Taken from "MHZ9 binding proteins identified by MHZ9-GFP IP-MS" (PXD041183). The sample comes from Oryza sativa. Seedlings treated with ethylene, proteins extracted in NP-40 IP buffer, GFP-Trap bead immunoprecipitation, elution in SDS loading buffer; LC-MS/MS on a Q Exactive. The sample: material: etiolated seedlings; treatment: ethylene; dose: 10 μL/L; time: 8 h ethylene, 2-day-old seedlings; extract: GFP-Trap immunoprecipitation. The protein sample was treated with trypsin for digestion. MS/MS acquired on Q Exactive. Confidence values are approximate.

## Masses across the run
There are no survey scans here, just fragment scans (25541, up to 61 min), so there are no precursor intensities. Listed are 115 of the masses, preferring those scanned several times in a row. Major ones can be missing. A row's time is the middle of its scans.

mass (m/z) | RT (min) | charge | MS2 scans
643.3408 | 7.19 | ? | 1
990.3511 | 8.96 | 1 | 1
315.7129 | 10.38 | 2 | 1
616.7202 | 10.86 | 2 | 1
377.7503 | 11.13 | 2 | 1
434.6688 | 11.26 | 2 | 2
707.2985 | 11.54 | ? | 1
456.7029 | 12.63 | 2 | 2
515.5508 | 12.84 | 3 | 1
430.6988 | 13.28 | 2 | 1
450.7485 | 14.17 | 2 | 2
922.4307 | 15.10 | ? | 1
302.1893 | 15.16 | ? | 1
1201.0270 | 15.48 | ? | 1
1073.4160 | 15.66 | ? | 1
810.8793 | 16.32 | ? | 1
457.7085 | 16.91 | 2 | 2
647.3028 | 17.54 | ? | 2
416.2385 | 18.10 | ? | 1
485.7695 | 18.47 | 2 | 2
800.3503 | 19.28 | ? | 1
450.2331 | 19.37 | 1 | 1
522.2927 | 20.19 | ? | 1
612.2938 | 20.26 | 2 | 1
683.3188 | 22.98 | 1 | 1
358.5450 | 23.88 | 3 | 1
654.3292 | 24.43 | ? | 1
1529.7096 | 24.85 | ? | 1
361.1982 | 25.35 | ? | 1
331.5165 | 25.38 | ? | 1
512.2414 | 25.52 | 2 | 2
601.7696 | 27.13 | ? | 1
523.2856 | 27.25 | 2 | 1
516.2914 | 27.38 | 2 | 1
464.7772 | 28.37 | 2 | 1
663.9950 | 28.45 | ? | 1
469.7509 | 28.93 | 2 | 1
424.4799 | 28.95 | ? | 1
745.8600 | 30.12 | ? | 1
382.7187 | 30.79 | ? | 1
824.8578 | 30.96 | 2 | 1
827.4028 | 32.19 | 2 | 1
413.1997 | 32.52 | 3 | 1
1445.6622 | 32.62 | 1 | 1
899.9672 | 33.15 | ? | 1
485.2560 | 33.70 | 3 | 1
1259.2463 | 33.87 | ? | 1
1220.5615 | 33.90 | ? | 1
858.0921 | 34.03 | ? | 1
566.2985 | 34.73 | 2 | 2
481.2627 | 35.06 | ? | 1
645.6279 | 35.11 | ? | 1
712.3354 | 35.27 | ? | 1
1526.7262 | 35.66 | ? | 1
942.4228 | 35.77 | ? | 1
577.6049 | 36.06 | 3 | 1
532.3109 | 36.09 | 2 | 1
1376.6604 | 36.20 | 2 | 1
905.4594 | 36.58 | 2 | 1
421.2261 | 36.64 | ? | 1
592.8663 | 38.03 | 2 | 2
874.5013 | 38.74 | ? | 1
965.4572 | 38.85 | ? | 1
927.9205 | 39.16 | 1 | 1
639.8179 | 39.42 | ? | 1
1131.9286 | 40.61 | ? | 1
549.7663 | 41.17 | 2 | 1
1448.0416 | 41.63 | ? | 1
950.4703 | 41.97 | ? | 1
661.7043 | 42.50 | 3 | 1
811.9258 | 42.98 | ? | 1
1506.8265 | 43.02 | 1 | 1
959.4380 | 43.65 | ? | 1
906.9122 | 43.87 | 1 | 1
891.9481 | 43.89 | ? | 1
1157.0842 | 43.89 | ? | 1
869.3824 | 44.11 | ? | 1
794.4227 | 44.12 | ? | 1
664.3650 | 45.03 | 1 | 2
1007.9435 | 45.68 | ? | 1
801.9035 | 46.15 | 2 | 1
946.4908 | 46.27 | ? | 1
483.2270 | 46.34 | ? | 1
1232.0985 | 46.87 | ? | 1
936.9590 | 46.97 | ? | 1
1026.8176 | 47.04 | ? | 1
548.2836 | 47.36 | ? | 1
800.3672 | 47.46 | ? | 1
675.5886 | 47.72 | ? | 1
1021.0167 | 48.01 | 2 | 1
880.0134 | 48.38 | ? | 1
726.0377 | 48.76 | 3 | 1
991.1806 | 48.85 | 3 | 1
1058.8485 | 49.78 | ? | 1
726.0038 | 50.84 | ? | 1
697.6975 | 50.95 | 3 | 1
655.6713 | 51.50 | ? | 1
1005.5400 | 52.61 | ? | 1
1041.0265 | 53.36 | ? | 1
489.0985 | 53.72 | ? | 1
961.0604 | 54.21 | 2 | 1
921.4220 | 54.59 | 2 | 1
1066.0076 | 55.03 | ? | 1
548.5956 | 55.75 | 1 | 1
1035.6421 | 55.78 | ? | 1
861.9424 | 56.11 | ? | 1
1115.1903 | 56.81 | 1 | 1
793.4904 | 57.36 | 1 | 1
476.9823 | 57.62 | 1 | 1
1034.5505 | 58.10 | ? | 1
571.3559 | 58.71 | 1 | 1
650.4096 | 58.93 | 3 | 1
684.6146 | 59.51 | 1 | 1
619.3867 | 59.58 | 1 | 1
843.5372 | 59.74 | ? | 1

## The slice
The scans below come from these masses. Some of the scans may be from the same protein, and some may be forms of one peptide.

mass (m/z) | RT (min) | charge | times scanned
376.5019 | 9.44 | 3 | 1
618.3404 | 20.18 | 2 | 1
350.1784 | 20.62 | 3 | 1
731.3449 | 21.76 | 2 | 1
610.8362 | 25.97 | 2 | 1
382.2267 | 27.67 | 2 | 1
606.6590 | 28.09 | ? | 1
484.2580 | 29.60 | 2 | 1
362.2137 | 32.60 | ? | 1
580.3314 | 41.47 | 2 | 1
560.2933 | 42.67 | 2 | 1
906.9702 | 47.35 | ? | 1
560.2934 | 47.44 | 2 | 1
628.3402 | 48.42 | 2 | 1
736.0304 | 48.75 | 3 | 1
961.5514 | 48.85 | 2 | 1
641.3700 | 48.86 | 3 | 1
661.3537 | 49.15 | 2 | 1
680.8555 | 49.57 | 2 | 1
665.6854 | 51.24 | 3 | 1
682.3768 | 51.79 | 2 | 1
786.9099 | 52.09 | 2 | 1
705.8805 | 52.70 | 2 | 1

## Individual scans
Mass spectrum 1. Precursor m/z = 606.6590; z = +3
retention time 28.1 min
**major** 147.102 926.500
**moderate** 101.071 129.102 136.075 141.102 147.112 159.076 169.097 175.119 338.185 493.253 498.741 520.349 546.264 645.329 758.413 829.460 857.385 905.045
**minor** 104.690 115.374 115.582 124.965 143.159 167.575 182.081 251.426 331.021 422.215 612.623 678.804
Ions assigned: 101.071 [Imm-Q] | 141.102 [int(PA-28)] | 159.076 [int(SA)] | 169.097 [int(PA)] | 175.119 [y1] | 338.185 [b7-18^2] | 422.215 [b4] | 493.253 [b5] | 546.264 [y4] | 645.329 [y5] | 758.413 [y6] | 829.460 [y7] | 926.500 [y8]
Plausible peptides:
1) VHNAALSAQPALVQNER (prob. 0.99)
From: Os03g0214600 protein (Os03g0214600, A0A8J8XKV7)

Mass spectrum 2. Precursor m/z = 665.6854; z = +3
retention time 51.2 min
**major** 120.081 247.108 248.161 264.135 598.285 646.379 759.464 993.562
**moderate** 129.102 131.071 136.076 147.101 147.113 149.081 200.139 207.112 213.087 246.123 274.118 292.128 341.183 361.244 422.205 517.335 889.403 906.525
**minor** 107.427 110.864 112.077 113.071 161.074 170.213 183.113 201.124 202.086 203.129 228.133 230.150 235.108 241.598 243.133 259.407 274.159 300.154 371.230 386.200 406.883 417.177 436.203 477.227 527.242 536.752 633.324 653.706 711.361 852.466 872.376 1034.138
Ions assigned: 120.081 [Imm-F] | 129.102 [y1-18] | 136.076 [Imm-Y] | 147.113 [y1] | 183.113 [int(IS-18)] | 201.124 [int(IS)] | 207.112 [int(SF-28)] | 213.087 [int(PD)] | 230.150 [y2-18] | 235.108 [int(SF)] | 243.133 [int(LE)] | 248.161 [y2] | 264.135 [a2] | 274.118 [b2-18] | 292.128 [b2] | 300.154 [int(LEG)] | 341.183 [int(PDK)] | 361.244 [y3] | 371.230 [y7-18^2] | 386.200 [int(KDAA)] | 436.203 [b8-18^2] | 517.335 [y5] | 536.752 [b10-17^2] | 598.285 [int(PDKDAA)] | 646.379 [y6] | 759.464 [y7] | 852.466 [y16^2] | 872.376 [b8-17] | 889.403 [b8] | 906.525 [y8] | 993.562 [y9]
Plausible peptides:
1) QYPDKDAAISFLEGVITK (prob. 0.99)
From: Os03g0214600 protein (Os03g0214600, A0A8J8XKV7)

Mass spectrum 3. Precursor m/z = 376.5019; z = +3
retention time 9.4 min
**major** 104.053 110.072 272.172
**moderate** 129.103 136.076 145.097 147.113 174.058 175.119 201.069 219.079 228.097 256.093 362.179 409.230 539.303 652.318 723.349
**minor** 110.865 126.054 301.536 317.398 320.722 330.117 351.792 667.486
Ions assigned: 104.053 [Imm-M] | 110.072 [Imm-H] | 175.119 [y1] | 219.079 [a2] | 272.172 [y2] | 362.179 [y6^2] | 409.230 [y3] | 652.318 [y5] | 723.349 [y6]
Plausible peptides:
1) MDGTANEHPR (prob. 0.85)
From: Protein disulfide isomerase-like 1-4 (PDIL1-4, Q67IX6)

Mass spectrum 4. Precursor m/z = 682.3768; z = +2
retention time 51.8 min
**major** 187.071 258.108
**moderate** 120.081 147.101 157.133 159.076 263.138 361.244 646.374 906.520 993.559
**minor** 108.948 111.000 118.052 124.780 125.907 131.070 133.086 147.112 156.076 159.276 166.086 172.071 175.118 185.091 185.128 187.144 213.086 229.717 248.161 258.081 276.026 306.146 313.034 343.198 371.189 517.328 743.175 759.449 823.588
Relative to scan 2, this peptide measures about 631.30 Da lighter. The peaks in common include scan 2's y1, y2, y3, y5, y6, y7, y8 and y9. Shifted by that mass: scan 2's b8 to 258.108 (b3 here).
Ions assigned: 120.081 [Imm-F] | 147.112 [y1] | 157.133 [int(AI-28)] | 159.076 [a2] | 185.128 [int(AI)] | 187.071 [b2] | 248.161 [y2] | 258.108 [b3] | 343.198 [a4] | 361.244 [y3] | 371.189 [b4] | 517.328 [y5] | 646.374 [y6] | 759.449 [y7] | 906.520 [y8] | 993.559 [y9]
Plausible peptides:
1) DAAISFLEGVITK (prob. 0.99)
From: Os03g0214600 protein (Os03g0214600, A0A8J8XKV7)

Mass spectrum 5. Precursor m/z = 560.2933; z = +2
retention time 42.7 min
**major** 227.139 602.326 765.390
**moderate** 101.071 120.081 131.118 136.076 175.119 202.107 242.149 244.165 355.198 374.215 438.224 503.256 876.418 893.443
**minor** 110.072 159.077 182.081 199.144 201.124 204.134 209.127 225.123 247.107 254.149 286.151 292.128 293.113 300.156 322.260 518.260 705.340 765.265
Ions assigned: 101.071 [Imm-Q] | 136.076 [Imm-Y] | 175.119 [y1] | 199.144 [a2] | 209.127 [b2-18] | 227.139 [b2] | 242.149 [int(LQ)] | 286.151 [y2-17] | 292.128 [int(QY)] | 300.156 [int(VEA)] | 355.198 [b3] | 374.215 [y3] | 438.224 [y7-18^2] | 503.256 [y4] | 518.260 [b4] | 602.326 [y5] | 765.390 [y6] | 876.418 [y7-17] | 893.443 [y7]
Plausible peptides:
1) (ac)-ALQYVEAQR (prob. 0.99)
From: a variant or close relative of Os03g0214600 protein (Os03g0214600, A0A8J8XKV7)

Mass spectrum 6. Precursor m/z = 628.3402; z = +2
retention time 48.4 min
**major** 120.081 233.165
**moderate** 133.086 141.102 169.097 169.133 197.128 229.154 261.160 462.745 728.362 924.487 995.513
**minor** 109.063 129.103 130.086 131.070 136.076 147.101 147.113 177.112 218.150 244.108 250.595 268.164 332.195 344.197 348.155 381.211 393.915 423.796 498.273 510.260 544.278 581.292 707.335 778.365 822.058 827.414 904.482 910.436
Ions assigned: 120.081 [Imm-F] | 129.103 [y1-18] | 130.086 [y1-17] | 136.076 [Imm-Y] | 141.102 [int(AP-28)] | 147.113 [y1] | 169.097 [int(AP)] | 169.133 [int(PV-28)] | 197.128 [int(PV)] | 218.150 [y2] | 233.165 [a2] | 261.160 [b2] | 268.164 [int(APV)] | 332.195 [b3] | 344.197 [int(PVF)] | 348.155 [int(FAE)] | 381.211 [y3] | 462.745 [y8^2] | 498.273 [y9^2] | 510.260 [y4] | 544.278 [int(PVFAE)] | 581.292 [y5] | 728.362 [y6] | 827.414 [y7] | 924.487 [y8] | 995.513 [y9]
Plausible peptides:
1) FIAPVFAEYAK (prob. 0.99)
From: Thioredoxin H1 (TRXH, Q0D840)

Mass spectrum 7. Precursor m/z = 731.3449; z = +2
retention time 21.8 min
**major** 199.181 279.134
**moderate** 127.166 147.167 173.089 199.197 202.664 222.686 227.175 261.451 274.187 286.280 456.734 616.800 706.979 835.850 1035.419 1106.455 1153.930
Ions assigned: 199.181 [a2] | 227.175 [b2] | 274.187 [y2] | 1035.419 [y9] | 1106.455 [y10]
Plausible peptides:
1) LLEASNDENSDVR (prob. 0.85)
From: Os07g0575100 protein (Os07g0575100, Q0D582)

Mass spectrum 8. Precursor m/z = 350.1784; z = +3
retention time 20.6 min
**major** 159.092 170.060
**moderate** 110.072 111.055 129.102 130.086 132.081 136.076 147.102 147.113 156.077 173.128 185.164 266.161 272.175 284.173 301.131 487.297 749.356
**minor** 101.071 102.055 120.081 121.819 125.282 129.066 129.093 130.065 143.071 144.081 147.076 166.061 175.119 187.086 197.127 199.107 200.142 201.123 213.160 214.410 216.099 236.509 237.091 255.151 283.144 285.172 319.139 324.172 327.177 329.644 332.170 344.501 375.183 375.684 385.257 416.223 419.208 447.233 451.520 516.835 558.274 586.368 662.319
Ions assigned: 101.071 [Imm-Q] | 110.072 [Imm-H] | 129.102 [y1-18] | 130.086 [y1-17] | 136.076 [Imm-Y] | 147.113 [y1] | 159.092 [Imm-W] | 266.161 [y2-18] | 272.175 [a2] | 284.173 [y2] | 344.501 [precursor-17^3] | 375.183 [y6^2] | 447.233 [y3] | 558.274 [y4-17] | 662.319 [y5] | 749.356 [y6]
Plausible peptides:
1) WISSQYHK (prob. 0.99)
From: Os03g0214600 protein (Os03g0214600, A0A8J8XKV7)

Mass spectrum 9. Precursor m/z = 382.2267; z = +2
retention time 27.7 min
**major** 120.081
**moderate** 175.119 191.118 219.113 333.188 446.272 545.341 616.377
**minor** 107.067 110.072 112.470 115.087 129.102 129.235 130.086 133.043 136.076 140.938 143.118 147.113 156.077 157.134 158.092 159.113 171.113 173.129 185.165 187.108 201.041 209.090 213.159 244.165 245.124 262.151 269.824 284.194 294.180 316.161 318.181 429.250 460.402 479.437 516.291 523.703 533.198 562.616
Ions assigned: 120.081 [Imm-F] | 143.118 [int(AV-28)] | 158.092 [y1-17] | 171.113 [int(AV)] | 175.119 [y1] | 185.165 [int(VI-28)] | 191.118 [a2] | 213.159 [int(VI)] | 219.113 [b2] | 245.124 [y2-17] | 262.151 [y2] | 284.194 [int(AVI)] | 316.161 [y3-17] | 318.181 [b3] | 333.188 [y3] | 429.250 [y4-17] | 446.272 [y4] | 545.341 [y5] | 616.377 [y6]
Plausible peptides:
1) FAVIASR (prob. 0.99)
From: Os03g0214600 protein (Os03g0214600, A0A8J8XKV7)

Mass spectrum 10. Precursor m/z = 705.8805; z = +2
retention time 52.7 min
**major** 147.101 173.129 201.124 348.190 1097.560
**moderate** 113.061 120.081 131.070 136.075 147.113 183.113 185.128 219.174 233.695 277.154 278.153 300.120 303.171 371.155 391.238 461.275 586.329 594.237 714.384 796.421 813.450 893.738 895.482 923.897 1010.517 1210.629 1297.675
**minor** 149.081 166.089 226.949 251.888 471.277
Ions assigned: 136.075 [Imm-Y] | 147.113 [y1] | 173.129 [a2] | 183.113 [b2-18] | 201.124 [b2] | 277.154 [int(YL)] | 278.153 [y2] | 391.238 [y3] | 796.421 [y6] | 895.482 [y7] | 1010.517 [y8] | 1097.560 [y9] | 1210.629 [y10] | 1297.675 [y11]
Plausible peptides:
1) LSISDVEYLLMK (prob. 0.99)
From: Os03g0214600 protein (Os03g0214600, A0A8J8XKV7)

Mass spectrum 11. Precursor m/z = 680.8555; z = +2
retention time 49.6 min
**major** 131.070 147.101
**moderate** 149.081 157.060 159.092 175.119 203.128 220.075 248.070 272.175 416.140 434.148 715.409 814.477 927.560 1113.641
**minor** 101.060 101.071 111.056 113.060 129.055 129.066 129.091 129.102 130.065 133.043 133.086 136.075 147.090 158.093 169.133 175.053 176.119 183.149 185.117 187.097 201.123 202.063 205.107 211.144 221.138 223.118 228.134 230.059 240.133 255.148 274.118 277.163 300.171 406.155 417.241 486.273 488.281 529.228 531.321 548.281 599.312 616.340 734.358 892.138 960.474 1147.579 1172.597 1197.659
Ions assigned: 101.071 [Imm-Q] | 133.043 [a1] | 158.093 [y1-17] | 159.092 [Imm-W] | 175.119 [y1] | 220.075 [a2] | 228.134 [int(VQ)] | 230.059 [b2-18] | 248.070 [b2] | 272.175 [int(WL-28)] | 274.118 [int(SW)] | 300.171 [int(WL)] | 406.155 [a3] | 416.140 [b3-18] | 417.241 [y3] | 434.148 [b3] | 486.273 [int(SWLV)] | 488.281 [y4] | 599.312 [y5-17] | 616.340 [y5] | 715.409 [y6] | 814.477 [y7] | 927.560 [y8] | 1113.641 [y9]
Plausible peptides:
1) C(cam)SWLVVQALER (prob. 0.99)
From: Farnesyl pyrophosphate synthase (Os05g0543400, A0A0P0WQN9)

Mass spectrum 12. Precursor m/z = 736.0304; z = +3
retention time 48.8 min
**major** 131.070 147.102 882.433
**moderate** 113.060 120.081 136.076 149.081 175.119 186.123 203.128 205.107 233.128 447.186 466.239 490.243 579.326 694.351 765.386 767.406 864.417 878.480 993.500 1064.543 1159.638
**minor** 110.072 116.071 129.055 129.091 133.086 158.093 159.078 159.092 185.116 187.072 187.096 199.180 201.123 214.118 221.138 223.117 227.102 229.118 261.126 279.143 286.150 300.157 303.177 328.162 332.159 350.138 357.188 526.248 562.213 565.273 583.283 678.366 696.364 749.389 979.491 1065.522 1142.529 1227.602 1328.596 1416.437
Ions assigned: 136.076 [Imm-Y] | 158.093 [y1-17] | 159.078 [int(AD-28)] | 175.119 [y1] | 187.072 [int(AD)] | 201.123 [int(DL-28)] | 227.102 [int(PE)] | 229.118 [int(DL)] | 233.128 [int(PY-28)] | 261.126 [int(PY)] | 286.150 [y2-17] | 300.157 [int(LAD)] | 303.177 [y2] | 332.159 [int(PYA)] | 357.188 [b3] | 447.186 [int(ADPY)] | 466.239 [y3] | 490.243 [b9^2] | 526.248 [int(PELAD)] | 565.273 [b5-18] | 579.326 [y4] | 583.283 [b5] | 678.366 [b6-18] | 694.351 [y5] | 696.364 [b6] | 749.389 [b7-18] | 765.386 [y6] | 767.406 [b7] | 864.417 [b8-18] | 878.480 [y7] | 882.433 [b8] | 979.491 [b9] | 993.500 [y8] | 1064.543 [y9] | 1142.529 [b10] | 1227.602 [y10] | 1328.596 [b12]
Plausible peptides:
1) EARPELADPYADLADLYQR (prob. 0.99)
From: Os03g0214600 protein (Os03g0214600, A0A8J8XKV7)

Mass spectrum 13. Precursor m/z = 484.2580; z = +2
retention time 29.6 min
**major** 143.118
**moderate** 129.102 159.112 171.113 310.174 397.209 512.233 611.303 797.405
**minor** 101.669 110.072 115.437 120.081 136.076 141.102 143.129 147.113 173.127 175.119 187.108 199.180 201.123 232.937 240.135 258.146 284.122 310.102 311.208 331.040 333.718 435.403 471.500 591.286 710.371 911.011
Ions assigned: 129.102 [y1-18] | 136.076 [Imm-Y] | 143.118 [a2] | 147.113 [y1] | 159.112 [int(SV-28)] | 171.113 [b2] | 173.127 [int(LS-28)] | 187.108 [int(SV)] | 201.123 [int(LS)] | 240.135 [b3-18] | 258.146 [b3] | 310.174 [y2] | 397.209 [y3] | 512.233 [y4] | 611.303 [y5] | 710.371 [y6] | 797.405 [y7]
Plausible peptides:
1) GLSVVDSYK (prob. 0.99)
From: Farnesyl pyrophosphate synthase (Os05g0543400, A0A0P0WQN9)

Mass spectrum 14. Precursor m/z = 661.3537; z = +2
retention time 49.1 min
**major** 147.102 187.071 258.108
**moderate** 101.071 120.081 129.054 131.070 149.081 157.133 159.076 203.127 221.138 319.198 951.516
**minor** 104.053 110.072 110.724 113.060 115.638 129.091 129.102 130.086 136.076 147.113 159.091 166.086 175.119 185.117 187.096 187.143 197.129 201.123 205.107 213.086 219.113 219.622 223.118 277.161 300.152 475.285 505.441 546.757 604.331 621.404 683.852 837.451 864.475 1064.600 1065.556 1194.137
Ions assigned: 120.081 [Imm-F] | 129.102 [y1-18] | 130.086 [y1-17] | 147.113 [y1] | 159.076 [a2] | 187.071 [b2] | 201.123 [y2-17] | 258.108 [b3] | 319.198 [y3] | 475.285 [y5] | 604.331 [y6] | 864.475 [y8] | 951.516 [y9] | 1064.600 [y10]
Plausible peptides:
1) DAAISFLEGVTAK (prob. 0.99)
From: a variant or close relative of Os03g0214600 protein (Os03g0214600, A0A8J8XKV7)

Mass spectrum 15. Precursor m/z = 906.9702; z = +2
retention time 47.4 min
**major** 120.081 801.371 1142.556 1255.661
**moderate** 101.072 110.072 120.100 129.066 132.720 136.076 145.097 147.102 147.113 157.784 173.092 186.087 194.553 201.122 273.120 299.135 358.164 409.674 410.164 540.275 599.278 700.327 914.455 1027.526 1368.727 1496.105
Ions assigned: 101.072 [Imm-Q] | 110.072 [Imm-H] | 145.097 [a2] | 147.113 [y1] | 173.092 [b2] | 186.087 [int(GQ)] | 273.120 [int(SGQ)] | 299.135 [b4-18] | 540.275 [b6-18] | 599.278 [y5] | 700.327 [y6] | 801.371 [y7] | 914.455 [y8] | 1027.526 [y9] | 1142.556 [y10] | 1255.661 [y11] | 1368.727 [y12]
Plausible peptides:
1) TASGQLLDLITTHEGEK (prob. 0.99)
From: Farnesyl pyrophosphate synthase (Os05g0543400, A0A0P0WQN9)

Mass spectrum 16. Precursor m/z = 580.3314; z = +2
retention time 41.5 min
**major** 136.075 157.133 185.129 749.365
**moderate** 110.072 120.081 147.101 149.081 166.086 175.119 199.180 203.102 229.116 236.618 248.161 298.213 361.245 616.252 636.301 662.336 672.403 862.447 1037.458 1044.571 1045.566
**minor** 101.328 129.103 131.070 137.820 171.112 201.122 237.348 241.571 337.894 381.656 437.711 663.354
Ions assigned: 129.103 [y1-18] | 157.133 [a2] | 185.129 [b2] | 201.122 [int(LS)] | 248.161 [y2] | 298.213 [b3] | 361.245 [y3] | 662.336 [y6] | 749.365 [y7] | 862.447 [y8]
Plausible peptides:
1) ALLLSGEDLTK (prob. 0.99)
From: Farnesyl pyrophosphate synthase (Os05g0543400, A0A0P0WQN9)

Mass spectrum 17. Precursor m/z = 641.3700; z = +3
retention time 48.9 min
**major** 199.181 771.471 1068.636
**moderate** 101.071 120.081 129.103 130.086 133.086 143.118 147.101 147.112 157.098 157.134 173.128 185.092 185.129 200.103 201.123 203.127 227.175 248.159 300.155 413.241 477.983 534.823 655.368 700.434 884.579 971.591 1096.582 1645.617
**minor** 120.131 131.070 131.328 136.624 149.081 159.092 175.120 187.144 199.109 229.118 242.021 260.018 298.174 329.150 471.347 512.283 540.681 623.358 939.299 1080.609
Ions assigned: 101.071 [Imm-Q] | 129.103 [y1-18] | 130.086 [y1-17] | 147.112 [y1] | 157.098 [int(PS-28)] | 157.134 [int(IA-28)] | 173.128 [int(SI-28)] | 185.092 [int(PS)] | 185.129 [int(IA)] | 199.181 [a2] | 200.103 [int(AQ)] | 201.123 [int(SI)] | 227.175 [b2] | 229.118 [int(DI)] | 298.174 [int(PSI)] | 300.155 [int(IAD)] | 413.241 [b4] | 534.823 [y10^2] | 655.368 [b6] | 700.434 [y6] | 771.471 [y7] | 971.591 [y9] | 1068.636 [y10]
Plausible peptides:
1) LIADIEAQPSIAVQNVLK (prob. 0.90)
From: Farnesyl pyrophosphate synthase (Os05g0543400, A0A0P0WQN9)

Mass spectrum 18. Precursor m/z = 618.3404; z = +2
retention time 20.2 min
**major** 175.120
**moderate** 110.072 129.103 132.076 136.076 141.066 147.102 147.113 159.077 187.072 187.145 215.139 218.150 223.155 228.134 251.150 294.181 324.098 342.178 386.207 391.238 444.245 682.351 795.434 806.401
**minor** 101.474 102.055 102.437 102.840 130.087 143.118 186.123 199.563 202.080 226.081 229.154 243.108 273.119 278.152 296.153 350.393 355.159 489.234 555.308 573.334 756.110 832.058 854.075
Ions assigned: 102.055 [Imm-E] | 110.072 [Imm-H] | 129.103 [y1-18] | 130.087 [y1-17] | 147.113 [y1] | 218.150 [y2] | 228.134 [b2] | 342.178 [b3] | 444.245 [y4] | 682.351 [y6] | 795.434 [y7]
Plausible peptides:
1) LNNVITHPEAK (prob. 0.99)
From: Os07g0575100 protein (Os07g0575100, Q0D582)

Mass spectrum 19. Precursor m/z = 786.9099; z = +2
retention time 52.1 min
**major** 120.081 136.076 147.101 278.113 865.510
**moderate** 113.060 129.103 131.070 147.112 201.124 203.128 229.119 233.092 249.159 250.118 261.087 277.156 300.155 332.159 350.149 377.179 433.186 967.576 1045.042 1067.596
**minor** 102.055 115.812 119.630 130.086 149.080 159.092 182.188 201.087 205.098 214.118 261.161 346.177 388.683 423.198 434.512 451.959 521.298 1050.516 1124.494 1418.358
Ions assigned: 102.055 [Imm-E] | 120.081 [Imm-F] | 129.103 [y1-18] | 130.086 [y1-17] | 136.076 [Imm-Y] | 147.112 [y1] | 201.087 [int(EA)] | 201.124 [int(VE-28)] | 214.118 [int(NV)] | 229.119 [int(VE)] | 250.118 [a2] | 261.087 [b2-17] | 261.161 [int(FL)] | 278.113 [b2] | 300.155 [int(VEA)] | 346.177 [int(PTF)] | 377.179 [b3] | 865.510 [y7] | 1067.596 [y9]
Plausible peptides:
1) YNVEAMPTFLFIK (prob. 0.90)
From: Thioredoxin H1 (TRXH, Q0D840)

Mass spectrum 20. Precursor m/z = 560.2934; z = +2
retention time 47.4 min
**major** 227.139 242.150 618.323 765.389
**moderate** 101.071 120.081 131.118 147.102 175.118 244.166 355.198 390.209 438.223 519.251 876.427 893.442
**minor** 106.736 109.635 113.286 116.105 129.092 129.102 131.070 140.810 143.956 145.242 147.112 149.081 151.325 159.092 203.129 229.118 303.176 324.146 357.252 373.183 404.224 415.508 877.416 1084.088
Ions assigned: 101.071 [Imm-Q] | 120.081 [Imm-F] | 175.118 [y1] | 227.139 [b2] | 229.118 [int(VE)] | 242.150 [int(LQ)] | 303.176 [y2] | 355.198 [b3] | 373.183 [y3-17] | 390.209 [y3] | 438.223 [y7-18^2] | 519.251 [y4] | 618.323 [y5] | 765.389 [y6] | 876.427 [y7-17] | 893.442 [y7]
Plausible peptides:
1) (ac)-ALQFVESQR (prob. 0.99)
From: Os03g0214600 protein (Os03g0214600, A0A8J8XKV7)

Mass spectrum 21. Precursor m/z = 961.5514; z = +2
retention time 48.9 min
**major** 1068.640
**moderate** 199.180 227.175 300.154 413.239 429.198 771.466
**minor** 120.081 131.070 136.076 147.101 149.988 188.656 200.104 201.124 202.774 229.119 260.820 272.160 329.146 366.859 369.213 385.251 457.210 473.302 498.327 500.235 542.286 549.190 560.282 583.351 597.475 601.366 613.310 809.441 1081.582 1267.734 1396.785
Same neutral mass as scan 17, at another charge and at about the same time. The peaks in common include that scan's b2, b4, y7 and y10.
Ions assigned: 199.180 [a2] | 200.104 [int(AQ)] | 201.124 [int(SI)] | 227.175 [b2] | 229.119 [int(DI)] | 272.160 [int(SIA)] | 300.154 [int(IAD)] | 329.146 [int(EAQ)] | 369.213 [int(PSIA)] | 413.239 [b4] | 429.198 [int(ADIE)] | 601.366 [y5] | 771.466 [y7] | 1068.640 [y10] | 1267.734 [y12] | 1396.785 [y13]
Plausible peptides:
1) LIADIEAQPSIAVQNVLK (prob. 0.90)
From: Farnesyl pyrophosphate synthase (Os05g0543400, A0A0P0WQN9)

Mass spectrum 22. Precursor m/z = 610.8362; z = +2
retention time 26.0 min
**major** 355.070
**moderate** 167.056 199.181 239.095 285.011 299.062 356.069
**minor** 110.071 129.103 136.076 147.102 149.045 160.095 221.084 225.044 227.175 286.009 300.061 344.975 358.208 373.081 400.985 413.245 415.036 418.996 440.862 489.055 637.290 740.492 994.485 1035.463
Ions assigned: 110.071 [Imm-H] | 129.103 [y1-18] | 199.181 [a2] | 227.175 [b2] | 358.208 [y3] | 413.245 [b4] | 994.485 [y9]
Plausible peptides:
1) LIADIEAHPNK (prob. 0.35)
From: a variant or close relative of Farnesyl pyrophosphate synthase (Os05g0543400, A0A0P0WQN9), if the peptide is right

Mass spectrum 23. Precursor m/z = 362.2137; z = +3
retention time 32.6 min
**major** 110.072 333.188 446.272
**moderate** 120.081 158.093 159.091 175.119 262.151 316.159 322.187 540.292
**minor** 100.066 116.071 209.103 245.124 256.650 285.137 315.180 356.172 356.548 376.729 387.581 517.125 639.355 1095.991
Compared with scan 9, this peptide measures about 321.18 Da heavier. Recurring here: scan 9's y1, y2, y3 and y4. Moved by the same mass: that scan's b2 to 540.292 (b5 here), b3 to 639.355 (b6 here).
Ions assigned: 110.072 [Imm-H] | 120.081 [Imm-F] | 158.093 [y1-17] | 175.119 [y1] | 209.103 [int(AH)] | 245.124 [y2-17] | 262.151 [y2] | 285.137 [int(HF)] | 315.180 [y3-18] | 316.159 [y3-17] | 322.187 [b3] | 333.188 [y3] | 356.172 [int(AHF)] | 376.729 [b7^2] | 446.272 [y4] | 540.292 [b5] | 639.355 [b6]
Plausible peptides:
1) LAHFAVIASR (prob. 0.99)
From: Os03g0214600 protein (Os03g0214600, A0A8J8XKV7)

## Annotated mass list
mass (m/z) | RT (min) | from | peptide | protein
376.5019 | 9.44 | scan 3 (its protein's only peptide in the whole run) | MDGTANEHPR | PDIL1-4 (rests on one peptide)
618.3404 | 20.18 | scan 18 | LNNVITHPEAK | Os07g0575100 protein (Q0D582)
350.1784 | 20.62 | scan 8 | WISSQYHK | Os03g0214600 protein (A0A8J8XKV7)
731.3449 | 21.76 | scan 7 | LLEASNDENSDVR | Os07g0575100 protein (Q0D582)
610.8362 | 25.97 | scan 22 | LIADIEAHPNK (only a guess) | a variant or close relative of Farnesyl pyrophosphate synthase (A0A0P0WQN9), if the peptide is right
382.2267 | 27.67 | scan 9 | FAVIASR | Os03g0214600 protein (A0A8J8XKV7)
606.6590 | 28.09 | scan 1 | VHNAALSAQPALVQNER | Os03g0214600 protein (A0A8J8XKV7)
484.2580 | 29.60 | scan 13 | GLSVVDSYK | Farnesyl pyrophosphate synthase (A0A0P0WQN9)
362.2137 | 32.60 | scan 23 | LAHFAVIASR | Os03g0214600 protein (A0A8J8XKV7)
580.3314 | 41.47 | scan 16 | ALLLSGEDLTK | Farnesyl pyrophosphate synthase (A0A0P0WQN9)
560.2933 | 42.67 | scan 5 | (ac)-ALQYVEAQR | a variant or close relative of Os03g0214600 protein (A0A8J8XKV7)
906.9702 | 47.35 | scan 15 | TASGQLLDLITTHEGEK | Farnesyl pyrophosphate synthase (A0A0P0WQN9)
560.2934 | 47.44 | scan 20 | (ac)-ALQFVESQR | Os03g0214600 protein (A0A8J8XKV7)
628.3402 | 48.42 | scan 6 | FIAPVFAEYAK | TRXH
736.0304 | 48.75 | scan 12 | EARPELADPYADLADLYQR | Os03g0214600 protein (A0A8J8XKV7)
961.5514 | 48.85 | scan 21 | LIADIEAQPSIAVQNVLK | Farnesyl pyrophosphate synthase (A0A0P0WQN9)
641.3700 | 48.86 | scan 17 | LIADIEAQPSIAVQNVLK | Farnesyl pyrophosphate synthase (A0A0P0WQN9)
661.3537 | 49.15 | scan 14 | DAAISFLEGVTAK | a variant or close relative of Os03g0214600 protein (A0A8J8XKV7)
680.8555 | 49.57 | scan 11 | C(cam)SWLVVQALER | Farnesyl pyrophosphate synthase (A0A0P0WQN9)
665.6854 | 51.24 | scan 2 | QYPDKDAAISFLEGVITK | Os03g0214600 protein (A0A8J8XKV7)
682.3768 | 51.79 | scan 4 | DAAISFLEGVITK | Os03g0214600 protein (A0A8J8XKV7)
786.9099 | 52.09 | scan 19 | YNVEAMPTFLFIK | TRXH
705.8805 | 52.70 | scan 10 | LSISDVEYLLMK | Os03g0214600 protein (A0A8J8XKV7)

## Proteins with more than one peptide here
- Scans 1, 2, 4, 5, 8, 9, 10, 12, 14, 20 and 23: 11 peptides of Os03g0214600 protein (Os03g0214600, A0A8J8XKV7) or of its close relatives.
- Scans 6 and 19: 2 peptides of Thioredoxin H1 (TRXH, Q0D840). These scans cover residues 45-55 and 77-89 of its 122 residues.
- Scans 7 and 18: 2 peptides of Os07g0575100 protein (Os07g0575100, Q0D582). These scans cover residues 935-947 and 976-986 of its 1157 residues.
- Scans 11, 13, 15, 16, 17 and 21: 5 peptides of Farnesyl pyrophosphate synthase (Os05g0543400, A0A0P0WQN9). These scans cover residues 64-72, 170-186, 216-226, 269-279 and 327-344 of its 355 residues. Scan 22 may belong here too.